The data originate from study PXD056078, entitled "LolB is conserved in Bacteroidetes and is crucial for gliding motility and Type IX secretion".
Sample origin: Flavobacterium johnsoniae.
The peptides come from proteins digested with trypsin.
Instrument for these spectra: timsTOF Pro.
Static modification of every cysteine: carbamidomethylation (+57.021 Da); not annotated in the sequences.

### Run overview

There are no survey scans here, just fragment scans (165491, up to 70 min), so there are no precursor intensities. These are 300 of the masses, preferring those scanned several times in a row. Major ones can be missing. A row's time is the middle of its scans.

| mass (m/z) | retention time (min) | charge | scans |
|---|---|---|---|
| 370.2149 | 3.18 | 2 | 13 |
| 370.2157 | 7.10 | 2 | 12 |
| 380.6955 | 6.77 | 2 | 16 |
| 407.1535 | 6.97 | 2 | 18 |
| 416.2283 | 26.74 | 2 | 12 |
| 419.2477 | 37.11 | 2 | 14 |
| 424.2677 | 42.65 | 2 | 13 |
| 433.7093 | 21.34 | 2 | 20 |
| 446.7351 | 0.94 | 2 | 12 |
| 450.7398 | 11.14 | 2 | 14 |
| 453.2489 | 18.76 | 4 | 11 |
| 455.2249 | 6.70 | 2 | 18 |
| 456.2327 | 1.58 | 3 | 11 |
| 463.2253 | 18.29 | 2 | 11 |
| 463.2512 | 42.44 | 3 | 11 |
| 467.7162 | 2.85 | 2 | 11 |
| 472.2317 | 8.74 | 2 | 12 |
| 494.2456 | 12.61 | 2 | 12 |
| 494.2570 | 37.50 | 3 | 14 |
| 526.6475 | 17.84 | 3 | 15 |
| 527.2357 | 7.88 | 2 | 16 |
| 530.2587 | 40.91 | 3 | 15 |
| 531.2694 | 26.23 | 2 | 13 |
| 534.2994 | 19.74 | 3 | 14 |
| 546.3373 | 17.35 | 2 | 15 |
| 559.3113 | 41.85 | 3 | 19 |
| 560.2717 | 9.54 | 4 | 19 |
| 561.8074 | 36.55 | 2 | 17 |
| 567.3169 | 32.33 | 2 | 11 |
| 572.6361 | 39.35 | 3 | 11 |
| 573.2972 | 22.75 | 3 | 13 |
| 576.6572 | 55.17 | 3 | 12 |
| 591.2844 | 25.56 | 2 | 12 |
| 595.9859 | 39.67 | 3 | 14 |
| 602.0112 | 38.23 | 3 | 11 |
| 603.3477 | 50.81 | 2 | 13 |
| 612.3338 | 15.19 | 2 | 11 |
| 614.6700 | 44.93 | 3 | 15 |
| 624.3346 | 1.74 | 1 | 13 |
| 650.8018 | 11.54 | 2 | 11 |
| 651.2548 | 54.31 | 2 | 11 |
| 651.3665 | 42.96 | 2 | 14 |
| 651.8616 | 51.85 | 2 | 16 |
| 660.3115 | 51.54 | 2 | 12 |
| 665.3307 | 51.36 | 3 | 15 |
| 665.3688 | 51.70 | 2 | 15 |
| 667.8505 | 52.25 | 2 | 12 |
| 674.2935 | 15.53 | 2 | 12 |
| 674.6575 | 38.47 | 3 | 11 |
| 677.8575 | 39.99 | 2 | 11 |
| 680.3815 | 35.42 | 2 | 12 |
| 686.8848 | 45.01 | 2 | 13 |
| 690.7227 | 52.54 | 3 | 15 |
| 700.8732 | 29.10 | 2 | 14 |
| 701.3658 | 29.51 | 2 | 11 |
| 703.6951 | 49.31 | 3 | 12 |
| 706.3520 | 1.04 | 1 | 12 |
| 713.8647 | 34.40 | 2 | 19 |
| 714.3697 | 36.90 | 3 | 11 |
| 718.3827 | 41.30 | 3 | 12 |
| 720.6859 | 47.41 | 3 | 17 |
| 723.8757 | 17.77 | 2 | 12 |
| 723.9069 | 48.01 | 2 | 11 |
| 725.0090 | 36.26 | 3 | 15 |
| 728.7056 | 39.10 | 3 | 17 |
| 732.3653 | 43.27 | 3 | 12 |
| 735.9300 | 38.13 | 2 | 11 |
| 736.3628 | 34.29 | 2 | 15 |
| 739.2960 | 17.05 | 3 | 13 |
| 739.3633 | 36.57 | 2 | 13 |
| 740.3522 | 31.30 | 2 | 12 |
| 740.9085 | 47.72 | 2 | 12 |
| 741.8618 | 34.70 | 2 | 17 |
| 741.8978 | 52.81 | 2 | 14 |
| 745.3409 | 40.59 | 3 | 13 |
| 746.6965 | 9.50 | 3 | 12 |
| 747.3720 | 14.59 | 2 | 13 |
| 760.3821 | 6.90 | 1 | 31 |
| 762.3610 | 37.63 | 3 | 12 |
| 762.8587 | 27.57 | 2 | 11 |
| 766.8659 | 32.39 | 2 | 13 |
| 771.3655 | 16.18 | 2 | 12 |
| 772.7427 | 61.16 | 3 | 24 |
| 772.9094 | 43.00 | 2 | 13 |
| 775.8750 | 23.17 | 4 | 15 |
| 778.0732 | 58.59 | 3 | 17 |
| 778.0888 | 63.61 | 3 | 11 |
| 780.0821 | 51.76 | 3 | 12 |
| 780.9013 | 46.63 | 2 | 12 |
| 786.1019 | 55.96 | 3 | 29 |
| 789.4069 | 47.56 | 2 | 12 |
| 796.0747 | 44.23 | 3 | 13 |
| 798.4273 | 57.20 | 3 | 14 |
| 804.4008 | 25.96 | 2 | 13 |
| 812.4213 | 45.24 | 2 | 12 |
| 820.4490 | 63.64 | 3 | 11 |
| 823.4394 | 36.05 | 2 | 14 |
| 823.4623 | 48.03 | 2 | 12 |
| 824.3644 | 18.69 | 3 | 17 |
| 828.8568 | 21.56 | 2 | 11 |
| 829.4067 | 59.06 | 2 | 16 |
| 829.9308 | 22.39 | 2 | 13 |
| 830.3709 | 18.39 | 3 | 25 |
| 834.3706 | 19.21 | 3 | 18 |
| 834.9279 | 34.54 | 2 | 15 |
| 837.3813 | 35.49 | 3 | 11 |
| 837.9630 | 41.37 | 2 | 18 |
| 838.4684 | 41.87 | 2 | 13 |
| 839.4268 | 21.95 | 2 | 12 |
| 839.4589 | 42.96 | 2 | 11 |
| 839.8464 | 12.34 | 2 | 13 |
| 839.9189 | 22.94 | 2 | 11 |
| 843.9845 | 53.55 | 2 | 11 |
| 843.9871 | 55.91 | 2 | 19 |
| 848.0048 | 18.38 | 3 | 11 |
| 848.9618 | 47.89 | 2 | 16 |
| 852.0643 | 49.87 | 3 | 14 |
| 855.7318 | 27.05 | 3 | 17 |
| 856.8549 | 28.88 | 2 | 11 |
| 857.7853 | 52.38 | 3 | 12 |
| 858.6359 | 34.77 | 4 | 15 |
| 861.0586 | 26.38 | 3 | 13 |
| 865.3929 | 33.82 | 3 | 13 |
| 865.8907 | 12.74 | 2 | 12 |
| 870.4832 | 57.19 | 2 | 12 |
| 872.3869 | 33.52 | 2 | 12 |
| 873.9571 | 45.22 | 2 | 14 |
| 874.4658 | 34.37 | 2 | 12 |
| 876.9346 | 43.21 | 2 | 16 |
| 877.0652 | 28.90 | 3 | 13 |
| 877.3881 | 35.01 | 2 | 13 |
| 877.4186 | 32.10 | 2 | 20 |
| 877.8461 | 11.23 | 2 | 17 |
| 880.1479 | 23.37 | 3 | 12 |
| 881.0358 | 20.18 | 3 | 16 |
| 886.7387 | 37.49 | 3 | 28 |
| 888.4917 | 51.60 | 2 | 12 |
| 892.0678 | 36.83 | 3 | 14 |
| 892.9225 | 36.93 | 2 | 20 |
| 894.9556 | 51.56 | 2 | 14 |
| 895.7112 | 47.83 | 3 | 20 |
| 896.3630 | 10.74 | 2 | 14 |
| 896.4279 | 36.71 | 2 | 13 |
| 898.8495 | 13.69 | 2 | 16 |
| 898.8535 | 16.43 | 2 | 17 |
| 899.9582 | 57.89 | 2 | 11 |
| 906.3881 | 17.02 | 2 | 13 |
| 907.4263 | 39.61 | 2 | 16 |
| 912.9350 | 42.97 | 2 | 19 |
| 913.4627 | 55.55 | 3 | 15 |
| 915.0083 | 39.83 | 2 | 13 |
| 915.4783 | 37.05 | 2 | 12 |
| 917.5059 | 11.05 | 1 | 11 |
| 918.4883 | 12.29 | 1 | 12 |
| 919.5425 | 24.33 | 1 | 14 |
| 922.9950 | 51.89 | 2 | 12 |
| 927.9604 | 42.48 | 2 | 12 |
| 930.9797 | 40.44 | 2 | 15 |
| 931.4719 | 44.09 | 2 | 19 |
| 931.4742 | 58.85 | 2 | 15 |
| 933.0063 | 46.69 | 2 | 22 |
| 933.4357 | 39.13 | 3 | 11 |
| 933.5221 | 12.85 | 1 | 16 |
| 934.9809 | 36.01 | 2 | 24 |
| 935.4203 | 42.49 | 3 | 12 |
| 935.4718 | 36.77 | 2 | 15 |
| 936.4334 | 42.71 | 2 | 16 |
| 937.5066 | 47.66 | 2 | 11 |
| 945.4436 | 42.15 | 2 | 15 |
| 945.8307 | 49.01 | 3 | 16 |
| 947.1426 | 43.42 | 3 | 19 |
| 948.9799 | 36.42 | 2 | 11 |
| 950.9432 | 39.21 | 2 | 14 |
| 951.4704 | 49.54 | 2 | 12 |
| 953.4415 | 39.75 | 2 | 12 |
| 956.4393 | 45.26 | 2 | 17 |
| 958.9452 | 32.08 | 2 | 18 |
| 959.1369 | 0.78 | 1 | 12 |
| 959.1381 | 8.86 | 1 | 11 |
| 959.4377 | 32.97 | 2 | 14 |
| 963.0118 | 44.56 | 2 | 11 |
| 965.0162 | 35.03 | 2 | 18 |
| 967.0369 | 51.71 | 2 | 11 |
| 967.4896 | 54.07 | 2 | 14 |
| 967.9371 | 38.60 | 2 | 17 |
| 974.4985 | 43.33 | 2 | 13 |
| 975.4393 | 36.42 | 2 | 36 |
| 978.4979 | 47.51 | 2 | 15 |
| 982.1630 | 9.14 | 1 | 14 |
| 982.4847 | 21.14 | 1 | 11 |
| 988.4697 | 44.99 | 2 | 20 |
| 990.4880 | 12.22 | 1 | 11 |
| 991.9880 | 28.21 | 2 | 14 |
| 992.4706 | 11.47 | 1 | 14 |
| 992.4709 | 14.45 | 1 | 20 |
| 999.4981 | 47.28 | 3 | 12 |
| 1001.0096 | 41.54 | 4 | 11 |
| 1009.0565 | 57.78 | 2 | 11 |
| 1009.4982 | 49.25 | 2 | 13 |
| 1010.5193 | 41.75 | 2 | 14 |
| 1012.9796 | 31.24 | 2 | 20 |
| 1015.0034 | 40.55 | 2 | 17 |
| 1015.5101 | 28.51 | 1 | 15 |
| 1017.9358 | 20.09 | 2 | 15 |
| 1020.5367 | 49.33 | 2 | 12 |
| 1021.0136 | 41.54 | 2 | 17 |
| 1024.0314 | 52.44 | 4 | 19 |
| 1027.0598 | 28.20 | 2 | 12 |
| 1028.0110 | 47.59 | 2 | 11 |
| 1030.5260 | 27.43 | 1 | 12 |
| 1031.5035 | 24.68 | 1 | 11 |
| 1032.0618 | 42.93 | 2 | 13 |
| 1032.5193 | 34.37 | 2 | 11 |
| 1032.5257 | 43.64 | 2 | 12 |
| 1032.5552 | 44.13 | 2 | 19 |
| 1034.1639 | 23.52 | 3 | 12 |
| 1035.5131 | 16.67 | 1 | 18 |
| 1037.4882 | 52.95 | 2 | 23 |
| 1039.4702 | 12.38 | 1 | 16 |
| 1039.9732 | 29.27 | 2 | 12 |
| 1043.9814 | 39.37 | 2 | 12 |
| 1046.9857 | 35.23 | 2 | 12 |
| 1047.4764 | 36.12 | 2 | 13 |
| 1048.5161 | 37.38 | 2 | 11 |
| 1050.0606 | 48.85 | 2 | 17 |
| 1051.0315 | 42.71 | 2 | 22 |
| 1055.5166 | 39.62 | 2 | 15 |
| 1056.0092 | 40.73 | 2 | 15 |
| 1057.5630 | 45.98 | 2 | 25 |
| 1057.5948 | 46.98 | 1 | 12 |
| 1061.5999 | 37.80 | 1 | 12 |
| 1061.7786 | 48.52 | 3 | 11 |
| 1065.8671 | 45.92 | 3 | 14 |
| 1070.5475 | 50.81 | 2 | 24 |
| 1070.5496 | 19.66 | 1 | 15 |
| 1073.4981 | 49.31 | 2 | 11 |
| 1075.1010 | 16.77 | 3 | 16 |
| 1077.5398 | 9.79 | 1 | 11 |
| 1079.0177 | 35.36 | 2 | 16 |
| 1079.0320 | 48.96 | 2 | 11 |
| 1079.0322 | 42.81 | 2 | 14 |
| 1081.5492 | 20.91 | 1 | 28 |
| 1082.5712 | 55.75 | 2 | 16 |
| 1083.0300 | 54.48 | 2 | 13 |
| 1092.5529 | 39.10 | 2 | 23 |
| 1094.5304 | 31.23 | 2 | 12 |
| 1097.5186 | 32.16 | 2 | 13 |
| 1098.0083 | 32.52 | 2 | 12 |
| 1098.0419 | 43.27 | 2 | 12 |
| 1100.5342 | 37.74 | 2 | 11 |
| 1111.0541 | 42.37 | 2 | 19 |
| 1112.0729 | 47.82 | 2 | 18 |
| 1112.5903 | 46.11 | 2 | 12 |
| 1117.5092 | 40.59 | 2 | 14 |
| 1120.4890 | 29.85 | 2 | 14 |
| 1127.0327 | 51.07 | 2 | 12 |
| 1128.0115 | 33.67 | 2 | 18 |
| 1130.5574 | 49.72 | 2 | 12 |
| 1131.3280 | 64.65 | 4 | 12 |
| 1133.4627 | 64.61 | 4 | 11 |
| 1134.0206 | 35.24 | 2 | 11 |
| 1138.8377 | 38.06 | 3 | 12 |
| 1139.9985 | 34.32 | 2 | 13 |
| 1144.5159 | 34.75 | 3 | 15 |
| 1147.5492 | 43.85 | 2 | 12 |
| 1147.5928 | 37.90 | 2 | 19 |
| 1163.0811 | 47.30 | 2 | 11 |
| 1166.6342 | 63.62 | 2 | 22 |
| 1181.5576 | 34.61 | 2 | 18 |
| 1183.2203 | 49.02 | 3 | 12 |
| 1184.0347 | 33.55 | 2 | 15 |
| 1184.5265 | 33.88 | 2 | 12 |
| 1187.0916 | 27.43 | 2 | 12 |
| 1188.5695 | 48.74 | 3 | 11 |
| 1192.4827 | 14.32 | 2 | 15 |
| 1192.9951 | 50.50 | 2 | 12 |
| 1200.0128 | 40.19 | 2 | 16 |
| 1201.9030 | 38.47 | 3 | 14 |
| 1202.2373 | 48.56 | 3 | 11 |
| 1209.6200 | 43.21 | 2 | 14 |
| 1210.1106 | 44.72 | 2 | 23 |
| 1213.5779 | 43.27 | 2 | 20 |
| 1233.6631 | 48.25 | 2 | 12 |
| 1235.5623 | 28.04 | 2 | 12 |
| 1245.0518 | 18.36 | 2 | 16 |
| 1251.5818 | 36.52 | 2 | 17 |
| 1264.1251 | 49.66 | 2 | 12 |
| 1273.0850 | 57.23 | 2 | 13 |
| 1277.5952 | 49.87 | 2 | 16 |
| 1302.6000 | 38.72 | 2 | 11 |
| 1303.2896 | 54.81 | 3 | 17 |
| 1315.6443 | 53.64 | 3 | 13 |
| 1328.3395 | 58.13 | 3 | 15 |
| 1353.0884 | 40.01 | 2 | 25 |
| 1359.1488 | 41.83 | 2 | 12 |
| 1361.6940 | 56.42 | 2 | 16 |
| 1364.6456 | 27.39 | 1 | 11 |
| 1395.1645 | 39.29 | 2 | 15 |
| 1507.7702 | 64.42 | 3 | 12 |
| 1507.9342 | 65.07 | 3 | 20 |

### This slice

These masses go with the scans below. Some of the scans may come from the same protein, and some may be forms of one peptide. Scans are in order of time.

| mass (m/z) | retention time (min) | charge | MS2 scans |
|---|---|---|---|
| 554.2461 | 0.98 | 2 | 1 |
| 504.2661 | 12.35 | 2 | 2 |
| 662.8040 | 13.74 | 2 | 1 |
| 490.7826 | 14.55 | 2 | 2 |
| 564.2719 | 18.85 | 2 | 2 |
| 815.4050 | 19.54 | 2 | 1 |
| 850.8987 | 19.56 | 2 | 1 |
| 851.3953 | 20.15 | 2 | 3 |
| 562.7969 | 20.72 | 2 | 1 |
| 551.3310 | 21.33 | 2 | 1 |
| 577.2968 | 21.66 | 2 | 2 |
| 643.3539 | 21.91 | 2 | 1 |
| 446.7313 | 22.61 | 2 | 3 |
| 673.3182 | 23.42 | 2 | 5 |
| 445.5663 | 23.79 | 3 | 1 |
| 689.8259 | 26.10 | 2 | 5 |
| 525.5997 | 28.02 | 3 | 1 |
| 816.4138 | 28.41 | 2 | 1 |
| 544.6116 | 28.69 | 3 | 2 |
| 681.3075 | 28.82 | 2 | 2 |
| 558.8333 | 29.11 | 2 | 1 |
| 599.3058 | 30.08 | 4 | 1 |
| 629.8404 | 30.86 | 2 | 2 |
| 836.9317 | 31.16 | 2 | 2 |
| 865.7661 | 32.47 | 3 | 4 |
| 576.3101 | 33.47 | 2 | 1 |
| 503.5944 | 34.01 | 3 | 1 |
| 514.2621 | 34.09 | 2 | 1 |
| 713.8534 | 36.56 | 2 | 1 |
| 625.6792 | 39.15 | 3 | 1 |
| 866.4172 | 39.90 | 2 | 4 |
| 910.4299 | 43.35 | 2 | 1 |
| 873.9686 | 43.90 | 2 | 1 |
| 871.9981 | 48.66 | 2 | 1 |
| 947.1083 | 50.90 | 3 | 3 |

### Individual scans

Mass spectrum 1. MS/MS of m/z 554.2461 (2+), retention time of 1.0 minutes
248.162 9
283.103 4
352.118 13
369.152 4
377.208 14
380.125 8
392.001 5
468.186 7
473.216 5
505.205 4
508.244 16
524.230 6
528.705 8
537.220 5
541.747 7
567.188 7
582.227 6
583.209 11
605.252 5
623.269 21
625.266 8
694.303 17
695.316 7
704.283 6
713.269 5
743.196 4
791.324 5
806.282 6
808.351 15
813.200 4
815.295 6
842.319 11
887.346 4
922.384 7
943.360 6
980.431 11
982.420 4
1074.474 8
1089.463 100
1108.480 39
Assigned peaks: y5 = 623.269; y6 = 694.303; y4 = 508.244; y7 = 808.351; y3 = 377.208; b8-18 = 842.319; b6-17 = 583.209; y2 = 248.162; y8 = 922.384; b5-17 = 468.186; b9-18 = 943.360; b6-18 = 582.227; b7-18 = 713.269; y7-17 = 791.324; y5-18 = 605.252; b3-17 = 283.103
Best match: QGNNADMETK
P(correct): 0.90
Could also be: -
From: SusC-like TonB-dependent receptor (Fjoh_2894, A5FFV0)

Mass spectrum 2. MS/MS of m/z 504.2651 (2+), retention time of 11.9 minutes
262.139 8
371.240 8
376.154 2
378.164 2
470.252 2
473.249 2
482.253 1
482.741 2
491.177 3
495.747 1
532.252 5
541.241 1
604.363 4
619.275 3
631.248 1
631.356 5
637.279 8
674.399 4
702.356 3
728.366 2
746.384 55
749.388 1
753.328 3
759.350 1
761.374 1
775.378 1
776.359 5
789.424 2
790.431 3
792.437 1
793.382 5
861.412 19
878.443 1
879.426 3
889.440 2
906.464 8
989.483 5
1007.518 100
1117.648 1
Assigned peaks: parent = 1007.518; b6 = 746.384; b7 = 861.412; b3 = 371.240; y5 = 637.279; y2 = 262.139; y7 = 906.464; b5 = 631.356; internal RPYD = 532.252; y6 = 793.382; y6-17 = 776.359; y5-18 = 619.275; internal PYDD = 491.177; y7-17 = 889.440; b6-18 = 728.366; y6-18 = 775.378; parent-17^2 = 495.747
Best match: TLRPYDDK
P(correct): 0.99
Could also be: -
From: SusC-like TonB-dependent receptor (Fjoh_2894, A5FFV0)

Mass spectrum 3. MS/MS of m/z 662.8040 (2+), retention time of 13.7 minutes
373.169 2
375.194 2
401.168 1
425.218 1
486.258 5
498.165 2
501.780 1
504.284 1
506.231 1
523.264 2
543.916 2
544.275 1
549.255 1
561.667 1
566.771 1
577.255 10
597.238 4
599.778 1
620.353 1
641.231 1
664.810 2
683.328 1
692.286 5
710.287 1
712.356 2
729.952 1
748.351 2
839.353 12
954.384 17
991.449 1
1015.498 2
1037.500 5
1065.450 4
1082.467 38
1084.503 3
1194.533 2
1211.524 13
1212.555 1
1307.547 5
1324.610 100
Assigned peaks: parent = 1324.610; y9 = 1082.467; y8 = 954.384; y10 = 1211.524; y7 = 839.353; y5 = 577.255; y6 = 692.286; b4 = 486.258; y9-17 = 1065.450; b6 = 748.351; y3 = 375.194; internal EKD = 373.169
Best match: IEKDFDSDAER
P(correct): 0.99
Could also be: -
From: Transglutaminase domain protein (Fjoh_2471, A5FH24)

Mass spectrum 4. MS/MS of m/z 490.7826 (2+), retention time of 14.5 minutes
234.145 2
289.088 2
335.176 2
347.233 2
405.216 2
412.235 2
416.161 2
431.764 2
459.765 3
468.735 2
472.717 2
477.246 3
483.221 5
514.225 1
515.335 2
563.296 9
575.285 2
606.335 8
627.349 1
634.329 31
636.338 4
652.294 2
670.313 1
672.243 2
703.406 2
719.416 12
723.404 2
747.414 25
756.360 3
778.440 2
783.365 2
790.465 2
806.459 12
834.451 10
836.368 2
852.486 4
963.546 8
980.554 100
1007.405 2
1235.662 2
Assigned peaks: parent = 980.554; b6 = 634.329; b7 = 747.414; a7 = 719.416; b8 = 834.451; b5 = 563.296; a6 = 606.335; y3 = 347.233; y2 = 234.145; y7 = 723.404
Best match: RTFTGAISK
P(correct): 0.99
Could also be: -
From: SusC-like TonB-dependent receptor (Fjoh_2894, A5FFV0)

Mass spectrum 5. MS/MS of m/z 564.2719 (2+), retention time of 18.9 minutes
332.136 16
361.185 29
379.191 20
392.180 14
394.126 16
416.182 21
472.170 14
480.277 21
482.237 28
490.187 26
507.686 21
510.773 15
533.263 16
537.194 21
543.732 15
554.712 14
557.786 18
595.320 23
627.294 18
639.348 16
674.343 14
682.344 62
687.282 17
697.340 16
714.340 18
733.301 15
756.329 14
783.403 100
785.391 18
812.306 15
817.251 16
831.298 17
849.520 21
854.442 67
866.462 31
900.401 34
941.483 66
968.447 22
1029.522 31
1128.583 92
Assigned peaks: y7 = 783.403; y8 = 854.442; y9 = 941.483; y6 = 682.344; y4 = 482.237; y5 = 595.320
Best match: DASATSIYGSR
P(correct): 0.99
Could also be: -
From: SusC-like TonB-dependent receptor (Fjoh_2894, A5FFV0)

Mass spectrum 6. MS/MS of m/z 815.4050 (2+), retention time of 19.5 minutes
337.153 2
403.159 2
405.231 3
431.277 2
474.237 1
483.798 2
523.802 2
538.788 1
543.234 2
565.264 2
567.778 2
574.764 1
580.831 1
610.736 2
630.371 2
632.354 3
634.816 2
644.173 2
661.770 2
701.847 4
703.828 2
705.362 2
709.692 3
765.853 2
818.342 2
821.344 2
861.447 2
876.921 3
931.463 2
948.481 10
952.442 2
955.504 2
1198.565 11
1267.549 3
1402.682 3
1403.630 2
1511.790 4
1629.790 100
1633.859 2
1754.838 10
Assigned peaks: parent = 1629.790; y10 = 1198.565; y8 = 948.481; y12^2 = 701.847; y12 = 1402.682; y7 = 861.447; y13^2 = 765.853; y3 = 431.277; y8-17 = 931.463
Best match: VQGFSYSTEAEKQR
P(correct): 0.90
Could also be: -
From: Transglutaminase domain protein (Fjoh_2471, A5FH24)

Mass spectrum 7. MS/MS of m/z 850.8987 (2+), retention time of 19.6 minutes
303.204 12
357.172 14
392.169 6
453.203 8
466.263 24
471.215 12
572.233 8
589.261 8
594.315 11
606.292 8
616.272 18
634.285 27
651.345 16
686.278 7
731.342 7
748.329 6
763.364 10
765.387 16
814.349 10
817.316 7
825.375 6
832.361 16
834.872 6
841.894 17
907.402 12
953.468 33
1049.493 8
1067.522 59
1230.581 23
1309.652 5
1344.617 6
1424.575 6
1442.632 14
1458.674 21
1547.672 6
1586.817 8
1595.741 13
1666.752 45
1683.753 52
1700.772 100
Assigned peaks: y10 = 1067.522; y9 = 953.468; b5 = 634.285; y4 = 466.263; y11 = 1230.581; y13 = 1458.674; b5-18 = 616.272; parent-18^2 = 841.894; b7-17 = 832.361; y7 = 765.387; y6 = 651.345; b3 = 357.172; y3 = 303.204; b4 = 471.215; y5 = 594.315; b4-18 = 453.203; y10-18 = 1049.493; a5 = 606.292; y12 = 1344.617; b6 = 748.329
Best match: EINNYNTSNGQYGVK
P(correct): 0.99
Could also be: -
From: SusC-like TonB-dependent receptor (Fjoh_2894, A5FFV0)

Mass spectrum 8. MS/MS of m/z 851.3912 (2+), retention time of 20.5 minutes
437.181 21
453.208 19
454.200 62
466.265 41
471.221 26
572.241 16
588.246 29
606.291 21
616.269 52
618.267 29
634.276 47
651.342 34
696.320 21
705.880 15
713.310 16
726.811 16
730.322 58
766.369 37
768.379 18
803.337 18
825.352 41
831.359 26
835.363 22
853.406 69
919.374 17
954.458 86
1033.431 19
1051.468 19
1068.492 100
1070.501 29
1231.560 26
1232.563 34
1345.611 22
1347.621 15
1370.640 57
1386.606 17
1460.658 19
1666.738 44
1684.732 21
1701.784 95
Against scan 7, this peptide measures about 0.99 Da heavier. The peaks in common include that scan's b4, b5, y4 and y6. Shifted by that mass: scan 7's y7 to 766.369, y9 to 954.458, y10 to 1068.492, y11 to 1231.560, y12 to 1345.611.
Assigned peaks: y10 = 1068.492; y9 = 954.458; y8 = 853.406; b4-17 = 454.200; y13^2 = 730.322; b5-18 = 616.269; b5 = 634.276; y4 = 466.265; y7 = 766.369; y6 = 651.342; y11 iso1 = 1232.563; b7-18 = 831.359; b4 = 471.221; y11 = 1231.560; y12 = 1345.611; a5 = 606.291; y10-17 = 1051.468; b4-18 = 453.208; b9-18 = 1033.431; b8-17 = 919.374
Best match: EINNYNTSN[+0.9840]GQYGVK
P(correct): 0.98
Could also be: -
From: SusC-like TonB-dependent receptor (Fjoh_2894, A5FFV0)

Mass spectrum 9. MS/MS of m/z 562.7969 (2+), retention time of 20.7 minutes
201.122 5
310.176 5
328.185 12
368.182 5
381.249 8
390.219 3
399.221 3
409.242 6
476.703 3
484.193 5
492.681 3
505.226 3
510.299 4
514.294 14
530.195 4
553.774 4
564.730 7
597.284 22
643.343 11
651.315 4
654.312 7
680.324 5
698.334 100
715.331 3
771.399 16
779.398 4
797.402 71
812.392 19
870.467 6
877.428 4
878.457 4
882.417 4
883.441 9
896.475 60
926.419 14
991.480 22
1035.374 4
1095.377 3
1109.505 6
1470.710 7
Assigned peaks: y6 = 698.334; y7 = 797.402; y8 = 896.475; y5 = 597.284; b3 = 328.185; b4-18 = 409.242; b3-18 = 310.176; a2 = 201.122; y6-18 = 680.324; y7-18 = 779.398; y8-18 = 878.457; b5-18 = 510.299
Best match: EVVVTTGYEK
P(correct): 0.90
Could also be: -
From: SusC-like TonB-dependent receptor (Fjoh_2894, A5FFV0)

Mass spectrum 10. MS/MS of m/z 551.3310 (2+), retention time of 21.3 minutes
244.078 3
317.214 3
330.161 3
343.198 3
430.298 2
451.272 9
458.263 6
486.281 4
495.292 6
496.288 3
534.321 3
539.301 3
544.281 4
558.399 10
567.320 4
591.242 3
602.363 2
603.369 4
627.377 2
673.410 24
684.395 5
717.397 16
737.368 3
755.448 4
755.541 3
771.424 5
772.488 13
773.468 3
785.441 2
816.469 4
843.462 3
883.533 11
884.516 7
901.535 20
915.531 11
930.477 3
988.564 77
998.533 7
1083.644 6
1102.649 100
Assigned peaks: y9 = 988.564; y8 = 901.535; y7 = 772.488; y8-18 = 883.533; y5 = 558.399; y8^2 = 451.272; b8 = 884.516; y9-17^2 = 486.281; y3 = 317.214; internal VDK = 343.198; b3 = 330.161; b7 = 785.441; y4 = 430.298
Best match: ISEVDKIVAK
P(correct): 0.95
Could also be: -
From: Transglutaminase domain protein (Fjoh_2471, A5FH24)

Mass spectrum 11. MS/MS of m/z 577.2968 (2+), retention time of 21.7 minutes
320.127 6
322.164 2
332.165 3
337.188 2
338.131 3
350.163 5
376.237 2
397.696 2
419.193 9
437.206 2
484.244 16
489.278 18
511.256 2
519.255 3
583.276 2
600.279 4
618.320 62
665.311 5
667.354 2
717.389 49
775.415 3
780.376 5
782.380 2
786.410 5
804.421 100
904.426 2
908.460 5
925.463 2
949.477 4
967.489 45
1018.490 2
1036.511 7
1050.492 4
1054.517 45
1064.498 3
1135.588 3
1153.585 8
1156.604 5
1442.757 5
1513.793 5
Assigned peaks: y7 = 804.421; y5 = 618.320; y6 = 717.389; y9 = 1054.517; y8 = 967.489; y4 = 489.278; y8^2 = 484.244; b4-18 = 419.193; parent = 1153.585; y9-18 = 1036.511; b6 = 665.311; y7-18 = 786.410; y8-18 = 949.477; b4 = 437.206
Best match: VSYSVENTVR
P(correct): 0.99
Could also be: -
From: SusC-like TonB-dependent receptor (Fjoh_2894, A5FFV0)

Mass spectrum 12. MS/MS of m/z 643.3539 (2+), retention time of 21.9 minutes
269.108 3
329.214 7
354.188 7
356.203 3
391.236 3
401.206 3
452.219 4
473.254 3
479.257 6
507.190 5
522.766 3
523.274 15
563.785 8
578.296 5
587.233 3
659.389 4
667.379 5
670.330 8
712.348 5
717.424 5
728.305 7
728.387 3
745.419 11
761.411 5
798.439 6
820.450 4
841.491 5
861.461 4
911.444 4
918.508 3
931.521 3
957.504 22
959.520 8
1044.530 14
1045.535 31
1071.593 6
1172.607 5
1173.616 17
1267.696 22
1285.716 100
Assigned peaks: parent = 1285.716; y9 = 957.504; y10 = 1044.530; y7 = 745.419; b3 = 329.214; y9^2 = 479.257; b8 = 798.439; y11 = 1172.607; y11-17^2 = 578.296; y7-17 = 728.387; y10^2 = 522.766
Best match: IKSPDSGIIEAR
P(correct): 0.90
Could also be: -
From: Transglutaminase domain protein (Fjoh_2471, A5FH24)

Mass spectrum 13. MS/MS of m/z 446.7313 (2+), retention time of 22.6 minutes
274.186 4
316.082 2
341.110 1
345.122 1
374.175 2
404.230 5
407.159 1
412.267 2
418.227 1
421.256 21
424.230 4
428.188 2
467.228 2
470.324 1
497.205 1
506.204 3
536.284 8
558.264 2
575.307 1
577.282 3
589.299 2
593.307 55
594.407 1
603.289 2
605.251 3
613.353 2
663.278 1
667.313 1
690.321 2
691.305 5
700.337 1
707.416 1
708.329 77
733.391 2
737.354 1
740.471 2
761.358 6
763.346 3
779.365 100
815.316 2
Assigned peaks: y7 = 779.365; y6 = 708.329; y5 = 593.307; y3 = 421.256; y4 = 536.284; y7-18 = 761.358; y3-17 = 404.230; y6-17 = 691.305; y2 = 274.186; y6-18 = 690.321; b7-18 = 700.337
Best match: IADGDFVR
P(correct): 0.99
Could also be: -
From: SusC-like TonB-dependent receptor (Fjoh_2894, A5FFV0)

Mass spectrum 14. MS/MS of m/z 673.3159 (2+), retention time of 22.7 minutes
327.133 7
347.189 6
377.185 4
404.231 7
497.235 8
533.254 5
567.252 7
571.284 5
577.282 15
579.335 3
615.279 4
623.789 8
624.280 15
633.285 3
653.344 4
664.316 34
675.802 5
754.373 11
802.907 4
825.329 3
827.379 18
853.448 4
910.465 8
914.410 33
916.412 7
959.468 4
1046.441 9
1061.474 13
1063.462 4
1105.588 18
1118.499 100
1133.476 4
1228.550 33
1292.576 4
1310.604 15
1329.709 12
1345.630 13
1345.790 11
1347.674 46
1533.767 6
Compared with scan 6, this peptide measures about 284.18 Da lighter. Shifted by that mass: scan 6's y7 to 577.282 (y5 here), y8 to 664.316 (y6 here), y12 to 1118.499 (y10 here).
Assigned peaks: y10 = 1118.499; y6 = 664.316; y8 = 914.410; y11-18 = 1228.550; y7 = 827.379; y5 = 577.282; parent = 1345.630; y9 = 1061.474; y11^2 = 623.789; y3 = 347.189
Best match: VQGFSYSTEAEK
P(correct): 0.99
Could also be: -
From: Transglutaminase domain protein (Fjoh_2471, A5FH24)

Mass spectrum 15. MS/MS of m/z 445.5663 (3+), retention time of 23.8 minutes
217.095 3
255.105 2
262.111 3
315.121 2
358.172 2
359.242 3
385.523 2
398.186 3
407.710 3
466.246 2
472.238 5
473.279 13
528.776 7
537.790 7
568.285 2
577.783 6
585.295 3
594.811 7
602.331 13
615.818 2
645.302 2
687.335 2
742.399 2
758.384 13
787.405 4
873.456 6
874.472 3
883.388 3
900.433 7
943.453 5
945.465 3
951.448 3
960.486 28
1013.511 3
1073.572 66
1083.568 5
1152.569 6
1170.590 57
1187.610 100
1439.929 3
Assigned peaks: y10 = 1187.610; y9 = 1073.572; y10-17 = 1170.590; y8 = 960.486; y4 = 473.279; y5 = 602.331; y9-17^2 = 528.776; y7 = 873.456; y8-17 = 943.453; y8-17^2 = 472.238; y5-17 = 585.295; y3 = 359.242; b3-17 = 358.172
Best match: FNLSDRENAIR
P(correct): 0.99
Could also be: -
From: SusC-like TonB-dependent receptor (Fjoh_2894, A5FFV0)

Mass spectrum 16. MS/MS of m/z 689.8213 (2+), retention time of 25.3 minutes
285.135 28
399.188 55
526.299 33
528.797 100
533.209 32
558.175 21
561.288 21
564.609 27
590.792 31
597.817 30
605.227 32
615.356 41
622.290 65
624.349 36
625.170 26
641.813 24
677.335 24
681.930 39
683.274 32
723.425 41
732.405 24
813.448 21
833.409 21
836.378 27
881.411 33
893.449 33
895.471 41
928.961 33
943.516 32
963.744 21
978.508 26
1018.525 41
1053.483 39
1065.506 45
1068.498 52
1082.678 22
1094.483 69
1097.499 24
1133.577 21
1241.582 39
Assigned peaks: y11 = 1241.582; b2 = 285.135
Best match: HFPDSGTYLGER
P(correct): 0.60
Could also be: another sequence or form (0.40)
From: Transglutaminase domain protein (Fjoh_2471, A5FH24), if the peptide is right

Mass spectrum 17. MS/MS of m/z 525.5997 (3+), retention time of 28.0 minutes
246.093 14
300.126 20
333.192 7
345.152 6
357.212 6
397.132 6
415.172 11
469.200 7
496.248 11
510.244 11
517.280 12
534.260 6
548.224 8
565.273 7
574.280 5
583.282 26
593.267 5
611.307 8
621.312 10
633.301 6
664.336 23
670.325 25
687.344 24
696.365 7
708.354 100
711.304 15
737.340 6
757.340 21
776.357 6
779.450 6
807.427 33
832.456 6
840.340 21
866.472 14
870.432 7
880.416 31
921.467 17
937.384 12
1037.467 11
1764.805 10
Assigned peaks: y5 = 583.282; y6 = 670.325; b6-18 = 687.344; y7 = 757.340; y4 = 496.248; y8 = 870.432; y3 = 333.192; y5-18 = 565.273
Best match: QKGYLDLSSSYTGR
P(correct): 0.90
Could also be: -
From: SusC-like TonB-dependent receptor (Fjoh_2894, A5FFV0)

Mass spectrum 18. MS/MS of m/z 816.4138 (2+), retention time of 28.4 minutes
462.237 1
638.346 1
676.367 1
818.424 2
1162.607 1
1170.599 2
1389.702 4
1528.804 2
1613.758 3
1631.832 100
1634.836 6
Assigned peaks: parent = 1631.832; y11 = 1389.702; b10 = 1170.599; y3 = 462.237; y5 = 676.367
Best match: IEDLQNKDLTWEK
P(correct): 0.90
Could also be: -
From: SusC-like TonB-dependent receptor (Fjoh_2894, A5FFV0)

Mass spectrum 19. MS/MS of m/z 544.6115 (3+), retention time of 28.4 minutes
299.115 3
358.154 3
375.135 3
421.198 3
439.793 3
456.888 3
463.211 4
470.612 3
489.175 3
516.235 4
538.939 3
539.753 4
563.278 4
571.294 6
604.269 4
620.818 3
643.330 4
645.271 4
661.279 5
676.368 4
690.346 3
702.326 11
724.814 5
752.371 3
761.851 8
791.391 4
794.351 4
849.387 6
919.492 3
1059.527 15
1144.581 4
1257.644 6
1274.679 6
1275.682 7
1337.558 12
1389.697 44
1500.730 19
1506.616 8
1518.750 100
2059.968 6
Assigned peaks: y12 = 1518.750; y11 = 1389.697; y12-18 = 1500.730; y10 iso1 = 1275.682; y10-17 = 1257.644; y10 = 1274.679; y4 = 563.278; y5 = 676.368; y6 = 791.391; y9-17 = 1144.581; y7 = 919.492; b3 = 358.154; parent-17^3 = 538.939
Best match: IEDLQNKDLTWEK
P(correct): 0.99
Could also be: -
From: SusC-like TonB-dependent receptor (Fjoh_2894, A5FFV0)

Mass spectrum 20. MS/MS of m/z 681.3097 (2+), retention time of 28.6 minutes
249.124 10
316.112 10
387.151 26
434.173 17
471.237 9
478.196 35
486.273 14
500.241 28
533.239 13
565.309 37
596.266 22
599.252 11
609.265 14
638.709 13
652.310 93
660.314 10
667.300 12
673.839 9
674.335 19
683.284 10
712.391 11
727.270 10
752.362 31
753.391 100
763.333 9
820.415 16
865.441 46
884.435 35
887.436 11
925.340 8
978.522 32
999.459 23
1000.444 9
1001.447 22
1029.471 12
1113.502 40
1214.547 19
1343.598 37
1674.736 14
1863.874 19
Assigned peaks: y6 = 753.391; y9 = 1113.502; y4 = 565.309; b4 = 478.196; y7 = 884.435; y8^2 = 500.241; y8 = 999.459; y10 = 1214.547; b2 = 249.124
Best match: FTNDMTSYNIR
P(correct): 0.99
Could also be: -
From: SusC-like TonB-dependent receptor (Fjoh_2894, A5FFV0)

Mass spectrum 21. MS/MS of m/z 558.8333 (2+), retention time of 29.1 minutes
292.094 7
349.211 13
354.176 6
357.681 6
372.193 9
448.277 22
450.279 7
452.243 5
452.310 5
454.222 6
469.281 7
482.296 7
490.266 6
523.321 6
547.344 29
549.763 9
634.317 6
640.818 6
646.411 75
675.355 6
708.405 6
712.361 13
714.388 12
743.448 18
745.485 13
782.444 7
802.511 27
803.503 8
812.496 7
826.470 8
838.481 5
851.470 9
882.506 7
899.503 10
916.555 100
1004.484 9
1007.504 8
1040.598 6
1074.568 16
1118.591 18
Assigned peaks: y9 = 916.555; y6 = 646.411; y5 = 547.344; y8 = 802.511; y4 = 448.277; y3 = 349.211; y7 = 745.485; y9-17 = 899.503; b4 = 372.193; b5-17 = 454.222; b4-18 = 354.176
Best match: SLNGVVVVTTK
P(correct): 0.99
Could also be: -
From: SusC-like TonB-dependent receptor (Fjoh_2894, A5FFV0)

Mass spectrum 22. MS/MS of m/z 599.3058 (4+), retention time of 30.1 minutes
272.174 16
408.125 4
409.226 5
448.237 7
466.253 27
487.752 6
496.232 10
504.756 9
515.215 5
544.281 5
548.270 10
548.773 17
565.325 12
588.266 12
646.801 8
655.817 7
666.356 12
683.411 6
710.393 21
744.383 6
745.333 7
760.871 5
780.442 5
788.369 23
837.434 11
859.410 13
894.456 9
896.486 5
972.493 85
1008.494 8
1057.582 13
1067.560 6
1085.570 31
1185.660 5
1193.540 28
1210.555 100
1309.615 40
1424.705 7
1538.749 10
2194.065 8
Assigned peaks: y12 = 1210.555; b9 = 972.493; y13 = 1309.615; b10 = 1085.570; y12-17 = 1193.540; y4 = 466.253; b7 = 710.393; y2 = 272.174; a10 = 1057.582; y5 = 565.325; y6 = 666.356; y8 = 837.434; y11^2 = 548.270; y10-17^2 = 496.232; y10^2 = 504.756; y9 = 894.456; y10 = 1008.494; y13-17^2 = 646.801; b10-18 = 1067.560; y15-17^2 = 760.871; y3 = 409.226
Best match: LANRPSAFDLVDSNGGNTVGHPR
P(correct): 0.99
Could also be: -
From: SusC-like TonB-dependent receptor (Fjoh_2894, A5FFV0)

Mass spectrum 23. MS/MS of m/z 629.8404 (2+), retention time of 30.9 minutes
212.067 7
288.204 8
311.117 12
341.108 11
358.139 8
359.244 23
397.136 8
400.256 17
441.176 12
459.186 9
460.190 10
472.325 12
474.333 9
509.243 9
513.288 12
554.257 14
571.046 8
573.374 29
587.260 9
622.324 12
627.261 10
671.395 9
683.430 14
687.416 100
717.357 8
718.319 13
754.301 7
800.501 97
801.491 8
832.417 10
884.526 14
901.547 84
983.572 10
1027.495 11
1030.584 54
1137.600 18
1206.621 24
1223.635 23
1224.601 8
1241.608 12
Assigned peaks: y6 = 687.416; y7 = 800.501; y8 = 901.547; y9 = 1030.584; y5 = 573.374; y3 = 359.244; b5-18 = 554.257; y8-17 = 884.526; b4-18 = 441.176; y4 = 472.325; b3-17 = 341.108; b4 = 459.186; y2 = 288.204; b3 = 358.139; b2-17 = 212.067
Best match: NNETINTLALR
P(correct): 0.99
Could also be: -
From: SusC-like TonB-dependent receptor (Fjoh_2894, A5FFV0)

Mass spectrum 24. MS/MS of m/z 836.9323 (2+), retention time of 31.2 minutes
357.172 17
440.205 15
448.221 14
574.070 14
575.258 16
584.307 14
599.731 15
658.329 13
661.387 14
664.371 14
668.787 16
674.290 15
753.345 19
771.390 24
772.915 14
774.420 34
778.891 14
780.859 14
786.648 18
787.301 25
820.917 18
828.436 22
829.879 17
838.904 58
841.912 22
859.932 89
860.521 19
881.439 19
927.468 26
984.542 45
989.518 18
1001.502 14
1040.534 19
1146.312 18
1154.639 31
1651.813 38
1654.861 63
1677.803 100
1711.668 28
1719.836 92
Assigned peaks: y10 = 984.542; y8 = 774.420; b9-18 = 881.439; y16-17^2 = 778.891
Best match: VTDQTGSPLPGATVMAK
P(correct): 0.60
Could also be: another sequence or form (0.40)
From: SusC-like TonB-dependent receptor (Fjoh_2894, A5FFV0), if the peptide is right

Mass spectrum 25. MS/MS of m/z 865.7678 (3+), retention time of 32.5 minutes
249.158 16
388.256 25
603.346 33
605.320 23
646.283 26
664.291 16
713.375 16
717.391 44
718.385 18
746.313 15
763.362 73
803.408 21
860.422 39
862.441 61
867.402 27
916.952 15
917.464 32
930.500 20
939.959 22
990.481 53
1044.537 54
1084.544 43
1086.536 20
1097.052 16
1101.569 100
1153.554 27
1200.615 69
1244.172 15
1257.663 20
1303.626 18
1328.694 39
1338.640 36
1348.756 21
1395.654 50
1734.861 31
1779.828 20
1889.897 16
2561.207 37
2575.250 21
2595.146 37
Assigned peaks: y10 = 1101.569; b7 = 763.362; y11 = 1200.615; b8 = 862.441; y9 = 1044.537; b10 = 990.481; b14 = 1395.654; y6 = 717.391; y10-17 = 1084.544; y13 = 1328.694; b13 = 1338.640; y5 = 603.346; b11 = 1153.554; b6-18 = 646.283; y3 = 388.256; y15^2 = 803.408; b18 = 1779.828; y8 = 930.500; y22-18^2 = 1086.536; y12 = 1257.663; b6 = 664.291; a2 = 249.158; y18^2 = 916.952
Best match: IYEGSNVVGAYNAGVGNNVNSQIQK
P(correct): 0.99
Could also be: -
From: SusC-like TonB-dependent receptor (Fjoh_2894, A5FFV0)

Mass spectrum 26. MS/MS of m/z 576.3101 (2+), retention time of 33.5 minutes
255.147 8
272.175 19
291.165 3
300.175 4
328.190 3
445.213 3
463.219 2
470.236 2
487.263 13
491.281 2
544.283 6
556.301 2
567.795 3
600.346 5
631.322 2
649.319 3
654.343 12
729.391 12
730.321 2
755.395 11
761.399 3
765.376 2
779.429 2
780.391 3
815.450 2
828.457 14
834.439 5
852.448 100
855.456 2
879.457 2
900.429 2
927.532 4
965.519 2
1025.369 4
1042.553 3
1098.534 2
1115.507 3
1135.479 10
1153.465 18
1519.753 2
Assigned peaks: y8 = 852.448; a2 = 272.175; y6 = 654.343; y7 = 755.395; y8-18 = 834.439; b2 = 300.175; parent-17^2 = 567.795; y3 = 291.165; internal PTYTVS = 649.319; y5 = 491.281; y9 = 965.519; internal PTYT = 463.219
Best match: WLPTYTVSGK
P(correct): 0.99
Could also be: -
From: SusC-like TonB-dependent receptor (Fjoh_2894, A5FFV0)

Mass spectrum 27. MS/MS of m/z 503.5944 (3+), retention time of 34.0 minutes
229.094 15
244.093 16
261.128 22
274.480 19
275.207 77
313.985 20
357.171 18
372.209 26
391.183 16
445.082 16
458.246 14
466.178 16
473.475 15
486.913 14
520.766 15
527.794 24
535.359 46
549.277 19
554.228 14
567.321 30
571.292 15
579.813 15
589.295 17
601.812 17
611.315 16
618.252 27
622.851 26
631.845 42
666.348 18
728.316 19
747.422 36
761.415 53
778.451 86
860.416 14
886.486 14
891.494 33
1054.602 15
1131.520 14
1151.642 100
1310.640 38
Assigned peaks: y9 = 1151.642; y6 = 778.451; y2 = 275.207; y6-17 = 761.415; y4 = 535.359; y10-17^2 = 631.845; y9-18^2 = 567.321; b5 = 618.252; y8^2 = 527.794; internal DQ = 244.093; y8 = 1054.602
Best match: NDQPYINEFLKK
P(correct): 0.98
Could also be: -
From: SusC-like TonB-dependent receptor (Fjoh_2894, A5FFV0)

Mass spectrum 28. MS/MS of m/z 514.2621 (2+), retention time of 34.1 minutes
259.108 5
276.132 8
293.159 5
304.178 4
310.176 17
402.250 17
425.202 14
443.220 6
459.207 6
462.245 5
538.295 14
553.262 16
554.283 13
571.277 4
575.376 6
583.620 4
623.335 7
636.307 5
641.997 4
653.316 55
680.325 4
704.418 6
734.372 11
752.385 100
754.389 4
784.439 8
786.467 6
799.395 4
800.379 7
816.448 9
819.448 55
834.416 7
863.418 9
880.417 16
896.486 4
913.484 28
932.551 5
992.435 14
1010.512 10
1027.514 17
Assigned peaks: y6 = 752.385; y5 = 653.316; parent = 1027.514; y2 = 310.176; y3 = 425.202; y4 = 538.295; y6-18 = 734.372; y7-17 = 863.418; b2 = 276.132; b2-17 = 259.108
Best match: FQVDLDYK
P(correct): 0.99
Could also be: -
From: SusC-like TonB-dependent receptor (Fjoh_2894, A5FFV0)

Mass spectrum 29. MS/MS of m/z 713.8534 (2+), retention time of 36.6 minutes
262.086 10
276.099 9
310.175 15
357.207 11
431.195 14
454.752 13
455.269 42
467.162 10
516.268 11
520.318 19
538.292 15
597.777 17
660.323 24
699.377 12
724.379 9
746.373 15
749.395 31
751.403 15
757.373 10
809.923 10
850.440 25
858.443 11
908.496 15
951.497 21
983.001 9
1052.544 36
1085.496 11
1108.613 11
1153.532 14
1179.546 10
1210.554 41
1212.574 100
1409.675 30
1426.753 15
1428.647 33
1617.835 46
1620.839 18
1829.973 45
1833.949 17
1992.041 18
Assigned peaks: y10 = 1212.574; y9 = 1052.544; y6 = 749.395; y7 = 850.440; y8 = 951.497; y10-18^2 = 597.777; b10 = 1179.546
Best match: LTCTTTPWFATK
P(correct): 0.99
Could also be: -
From: DUF3050 domain-containing protein (SAMN05444388_101659, A0A1M5H1H4)
Probably co-isolated: RQAVPQEVVTMHIEPLYK, 3+, precursor 713.39. Ions: y2 = 310.175; b4 = 455.269; b8 = 908.496; b10 = 1108.613; b17 = 1992.041

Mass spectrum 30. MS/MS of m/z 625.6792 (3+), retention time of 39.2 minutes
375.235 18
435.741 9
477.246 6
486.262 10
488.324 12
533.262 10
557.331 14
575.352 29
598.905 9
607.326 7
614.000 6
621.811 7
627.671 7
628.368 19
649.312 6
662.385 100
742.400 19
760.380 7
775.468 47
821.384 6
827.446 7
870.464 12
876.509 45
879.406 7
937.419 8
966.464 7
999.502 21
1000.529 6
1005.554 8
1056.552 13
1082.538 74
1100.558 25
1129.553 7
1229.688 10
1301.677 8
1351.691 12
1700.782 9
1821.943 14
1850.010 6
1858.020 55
Assigned peaks: y6 = 662.385; b10-18 = 1082.538; y7 = 775.468; y8 = 876.509; y5 = 575.352; b10 = 1100.558; b9 = 999.502; b6 = 628.368; b7 = 742.400; y3 = 375.235; b5 = 557.331; b8 = 870.464; y4 = 488.324; b8^2 = 435.741; y9 = 1005.554; y12-17 = 1301.677; b11^2 = 607.326
Best match: KVSIEANQETLSSILSR
P(correct): 0.99
Could also be: -
From: SusC-like TonB-dependent receptor (Fjoh_2894, A5FFV0)

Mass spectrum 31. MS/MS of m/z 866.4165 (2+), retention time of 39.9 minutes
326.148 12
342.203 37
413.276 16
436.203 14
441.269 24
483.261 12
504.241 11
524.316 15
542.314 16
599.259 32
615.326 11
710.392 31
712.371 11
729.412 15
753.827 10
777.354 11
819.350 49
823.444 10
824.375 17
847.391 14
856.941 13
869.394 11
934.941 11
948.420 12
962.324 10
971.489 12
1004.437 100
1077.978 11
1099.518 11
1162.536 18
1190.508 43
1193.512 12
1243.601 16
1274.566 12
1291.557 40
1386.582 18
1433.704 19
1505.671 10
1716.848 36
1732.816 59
Assigned peaks: y9 = 1004.437; y7 = 819.350; y10 = 1190.508; y11 = 1291.557; b3 = 342.203; y5 = 599.259; b6-18 = 710.392; b4 = 441.269; b5 = 542.314; a4 = 413.276; b5-18 = 524.316; y4 = 436.203; y13 = 1505.671
Best match: LIDVTWGQGYYDSSK
P(correct): 0.99
Could also be: -
From: Transglutaminase domain protein (Fjoh_2471, A5FH24)

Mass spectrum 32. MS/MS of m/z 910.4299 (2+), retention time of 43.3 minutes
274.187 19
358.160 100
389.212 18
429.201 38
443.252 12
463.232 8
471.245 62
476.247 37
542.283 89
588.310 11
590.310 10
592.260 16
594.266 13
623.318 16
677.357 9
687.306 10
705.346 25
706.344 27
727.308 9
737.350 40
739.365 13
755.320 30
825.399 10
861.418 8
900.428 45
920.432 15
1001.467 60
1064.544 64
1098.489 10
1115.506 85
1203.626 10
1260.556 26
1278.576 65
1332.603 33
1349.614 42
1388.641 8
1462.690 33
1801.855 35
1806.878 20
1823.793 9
Assigned peaks: b3 = 358.160; b5 = 542.283; y9 = 1115.506; y10 = 1278.576; b4 = 471.245; y8 = 1001.467; y7 = 900.428; y11 = 1349.614; y6 = 737.350; y4 = 476.247; y11-17 = 1332.603; y12 = 1462.690; y10-18 = 1260.556; b6 = 705.346; y2 = 274.187; y3 = 389.212; y5 = 623.318; b8 = 920.432; a4 = 443.252; y9-17 = 1098.489
Best match: DLEIAYNTYNFSDVR
P(correct): 0.99
Could also be: -
From: SusC-like TonB-dependent receptor (Fjoh_2894, A5FFV0)
Probably co-isolated: AVEEYYPGYAELWTK, 2+, precursor 909.93. Ions: b4 = 429.201; b5 = 592.260; b6 = 755.320; y9 = 1064.544

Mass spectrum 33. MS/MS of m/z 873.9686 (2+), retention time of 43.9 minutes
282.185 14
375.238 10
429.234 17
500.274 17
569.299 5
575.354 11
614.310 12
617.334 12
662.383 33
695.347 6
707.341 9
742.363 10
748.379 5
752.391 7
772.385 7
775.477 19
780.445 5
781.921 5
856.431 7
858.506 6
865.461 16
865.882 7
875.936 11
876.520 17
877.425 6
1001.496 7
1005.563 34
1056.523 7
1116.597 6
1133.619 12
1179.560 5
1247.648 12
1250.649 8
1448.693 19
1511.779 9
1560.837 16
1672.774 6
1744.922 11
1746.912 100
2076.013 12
Relative to scan 30, this peptide measures about 128.09 Da lighter. Recurring here: scan 30's y3, y5, y6, y7, y8 and y9. Moved by the same mass: that scan's b5 to 429.234 (b4 here), b6 to 500.274 (b5 here), b7 to 614.310 (b6 here), b8 to 742.363 (b7 here).
Assigned peaks: y9 = 1005.563; y6 = 662.383; y7 = 775.477; y8 = 876.520; b5 = 500.274; b4 = 429.234; parent-17^2 = 865.461; y14 = 1560.837; b3-18 = 282.185; y10 = 1133.619; y11 = 1247.648; b6 = 614.310; y5 = 575.354; b7 = 742.363; y3 = 375.238; y8-18 = 858.506; y10-17 = 1116.597
Best match: VSIEANQETLSSILSR
P(correct): 0.99
Could also be: -
From: SusC-like TonB-dependent receptor (Fjoh_2894, A5FFV0)

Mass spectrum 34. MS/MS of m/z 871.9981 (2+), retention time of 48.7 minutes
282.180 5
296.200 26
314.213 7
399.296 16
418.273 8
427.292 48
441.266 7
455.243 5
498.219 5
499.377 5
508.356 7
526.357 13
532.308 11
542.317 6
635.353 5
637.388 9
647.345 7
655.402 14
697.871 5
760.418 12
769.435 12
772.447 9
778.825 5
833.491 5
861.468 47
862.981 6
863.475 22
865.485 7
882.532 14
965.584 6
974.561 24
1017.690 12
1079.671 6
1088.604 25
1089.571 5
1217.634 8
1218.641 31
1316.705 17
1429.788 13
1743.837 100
Assigned peaks: b4 = 427.292; y8 = 861.468; b3-18 = 296.200; y10 = 1088.604; y9 = 974.561; parent-17^2 = 863.475; y12 = 1316.705; a4 = 399.296; b8 = 882.532; b6 = 655.402; b5 = 526.357; y13 = 1429.788; b7 = 769.435; y7 = 760.418; y5 = 532.308; b6-18 = 637.388; y4 = 418.273; y11 = 1217.634; b3 = 314.213; b5-18 = 508.356; y6 = 647.345; parent-18^2 = 862.981
Best match: VTIIVENLTLDNALSK
P(correct): 0.99
Could also be: -
From: SusC-like TonB-dependent receptor (Fjoh_2894, A5FFV0)

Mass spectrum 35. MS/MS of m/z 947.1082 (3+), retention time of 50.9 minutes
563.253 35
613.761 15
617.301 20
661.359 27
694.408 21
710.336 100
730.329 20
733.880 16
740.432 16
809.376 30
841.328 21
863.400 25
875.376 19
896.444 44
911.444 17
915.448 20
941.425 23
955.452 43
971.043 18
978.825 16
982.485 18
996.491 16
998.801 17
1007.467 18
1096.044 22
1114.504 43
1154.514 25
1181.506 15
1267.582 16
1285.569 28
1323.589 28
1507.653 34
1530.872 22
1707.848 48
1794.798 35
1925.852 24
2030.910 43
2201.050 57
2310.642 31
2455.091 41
Assigned peaks: y5 = 710.336; y7 = 896.444; b18 = 2030.910; y9 = 1114.504; y20 = 2455.091; b16-18 = 1794.798; y4 = 563.253; b10 = 1154.514; b17-18 = 1925.852; parent-17^3 = 941.425; b6-18 = 617.301; y10-17^2 = 613.761
Best match: TVPSYSQYDILNSQESMSVFQEMR
P(correct): 0.90
Could also be: -
From: SusC-like TonB-dependent receptor (Fjoh_2894, A5FFV0)

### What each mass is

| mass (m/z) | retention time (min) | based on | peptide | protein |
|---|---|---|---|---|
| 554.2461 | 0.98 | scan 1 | QGNNADMETK | SusC-like TonB-dependent receptor (A5FFV0) |
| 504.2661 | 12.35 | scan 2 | TLRPYDDK | SusC-like TonB-dependent receptor (A5FFV0) |
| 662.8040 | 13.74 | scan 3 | IEKDFDSDAER | Transglutaminase domain protein (A5FH24) |
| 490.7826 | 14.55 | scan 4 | RTFTGAISK | SusC-like TonB-dependent receptor (A5FFV0) |
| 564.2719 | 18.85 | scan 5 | DASATSIYGSR | SusC-like TonB-dependent receptor (A5FFV0) |
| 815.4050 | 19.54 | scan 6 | VQGFSYSTEAEKQR | Transglutaminase domain protein (A5FH24) |
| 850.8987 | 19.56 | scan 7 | EINNYNTSNGQYGVK | SusC-like TonB-dependent receptor (A5FFV0) |
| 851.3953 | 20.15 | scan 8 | EINNYNTSN[+0.9840]GQYGVK | SusC-like TonB-dependent receptor (A5FFV0) |
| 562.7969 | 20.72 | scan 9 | EVVVTTGYEK | SusC-like TonB-dependent receptor (A5FFV0) |
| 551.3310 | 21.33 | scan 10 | ISEVDKIVAK | Transglutaminase domain protein (A5FH24) |
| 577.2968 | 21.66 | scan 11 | VSYSVENTVR | SusC-like TonB-dependent receptor (A5FFV0) |
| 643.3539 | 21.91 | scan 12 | IKSPDSGIIEAR | Transglutaminase domain protein (A5FH24) |
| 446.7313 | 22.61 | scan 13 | IADGDFVR | SusC-like TonB-dependent receptor (A5FFV0) |
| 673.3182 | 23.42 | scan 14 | VQGFSYSTEAEK | Transglutaminase domain protein (A5FH24) |
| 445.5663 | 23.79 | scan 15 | FNLSDRENAIR | SusC-like TonB-dependent receptor (A5FFV0) |
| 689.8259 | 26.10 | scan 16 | HFPDSGTYLGER (uncertain) | Transglutaminase domain protein (A5FH24), if the peptide is right |
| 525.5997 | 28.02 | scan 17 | QKGYLDLSSSYTGR | SusC-like TonB-dependent receptor (A5FFV0) |
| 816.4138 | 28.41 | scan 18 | IEDLQNKDLTWEK | SusC-like TonB-dependent receptor (A5FFV0) |
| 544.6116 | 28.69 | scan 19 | IEDLQNKDLTWEK | SusC-like TonB-dependent receptor (A5FFV0) |
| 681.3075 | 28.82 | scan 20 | FTNDMTSYNIR | SusC-like TonB-dependent receptor (A5FFV0) |
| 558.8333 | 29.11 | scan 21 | SLNGVVVVTTK | SusC-like TonB-dependent receptor (A5FFV0) |
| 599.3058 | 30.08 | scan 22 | LANRPSAFDLVDSNGGNTVGHPR | SusC-like TonB-dependent receptor (A5FFV0) |
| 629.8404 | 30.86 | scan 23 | NNETINTLALR | SusC-like TonB-dependent receptor (A5FFV0) |
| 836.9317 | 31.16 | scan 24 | VTDQTGSPLPGATVMAK (uncertain) | SusC-like TonB-dependent receptor (A5FFV0), if the peptide is right |
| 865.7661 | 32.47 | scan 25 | IYEGSNVVGAYNAGVGNNVNSQIQK | SusC-like TonB-dependent receptor (A5FFV0) |
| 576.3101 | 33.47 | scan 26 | WLPTYTVSGK | SusC-like TonB-dependent receptor (A5FFV0) |
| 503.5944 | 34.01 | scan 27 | NDQPYINEFLKK | SusC-like TonB-dependent receptor (A5FFV0) |
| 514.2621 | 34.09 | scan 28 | FQVDLDYK | SusC-like TonB-dependent receptor (A5FFV0) |
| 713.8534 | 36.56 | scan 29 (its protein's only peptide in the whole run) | LTCTTTPWFATK | DUF3050 domain-containing protein (A0A1M5H1H4) (rests on one peptide) |
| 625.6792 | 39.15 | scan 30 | KVSIEANQETLSSILSR | SusC-like TonB-dependent receptor (A5FFV0) |
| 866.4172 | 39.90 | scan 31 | LIDVTWGQGYYDSSK | Transglutaminase domain protein (A5FH24) |
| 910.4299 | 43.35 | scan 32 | DLEIAYNTYNFSDVR | SusC-like TonB-dependent receptor (A5FFV0) |
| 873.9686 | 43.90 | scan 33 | VSIEANQETLSSILSR | SusC-like TonB-dependent receptor (A5FFV0) |
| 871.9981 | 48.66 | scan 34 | VTIIVENLTLDNALSK | SusC-like TonB-dependent receptor (A5FFV0) |
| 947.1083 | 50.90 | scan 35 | TVPSYSQYDILNSQESMSVFQEMR | SusC-like TonB-dependent receptor (A5FFV0) |

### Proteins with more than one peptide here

- Scans 1, 2, 4, 5, 7, 8, 9, 11, 13, 15, 17, 18, 19, 20, 21, 22, 23, 25, 26, 27, 28, 30, 32, 33, 34 and 35: 24 peptides of SusC-like TonB-dependent receptor (Fjoh_2894, A5FFV0). These scans cover residues 47-62, 83-99, 221-230, 234-242, 345-366, 376-423, 434-460, 577-584, 617-624, 648-672, 701-711, 821-830, 841-851, 878-901, 948-957, 991-1013 and 1145-1167 of its 1237 residues. Scan 24 may belong here too.
- Scans 3, 6, 10, 12, 14 and 31: 6 peptides of Transglutaminase domain protein (Fjoh_2471, A5FH24). These scans cover residues 26-35, 50-60, 85-98, 173-187 and 244-255 of its 326 residues. Scan 16 may belong here too.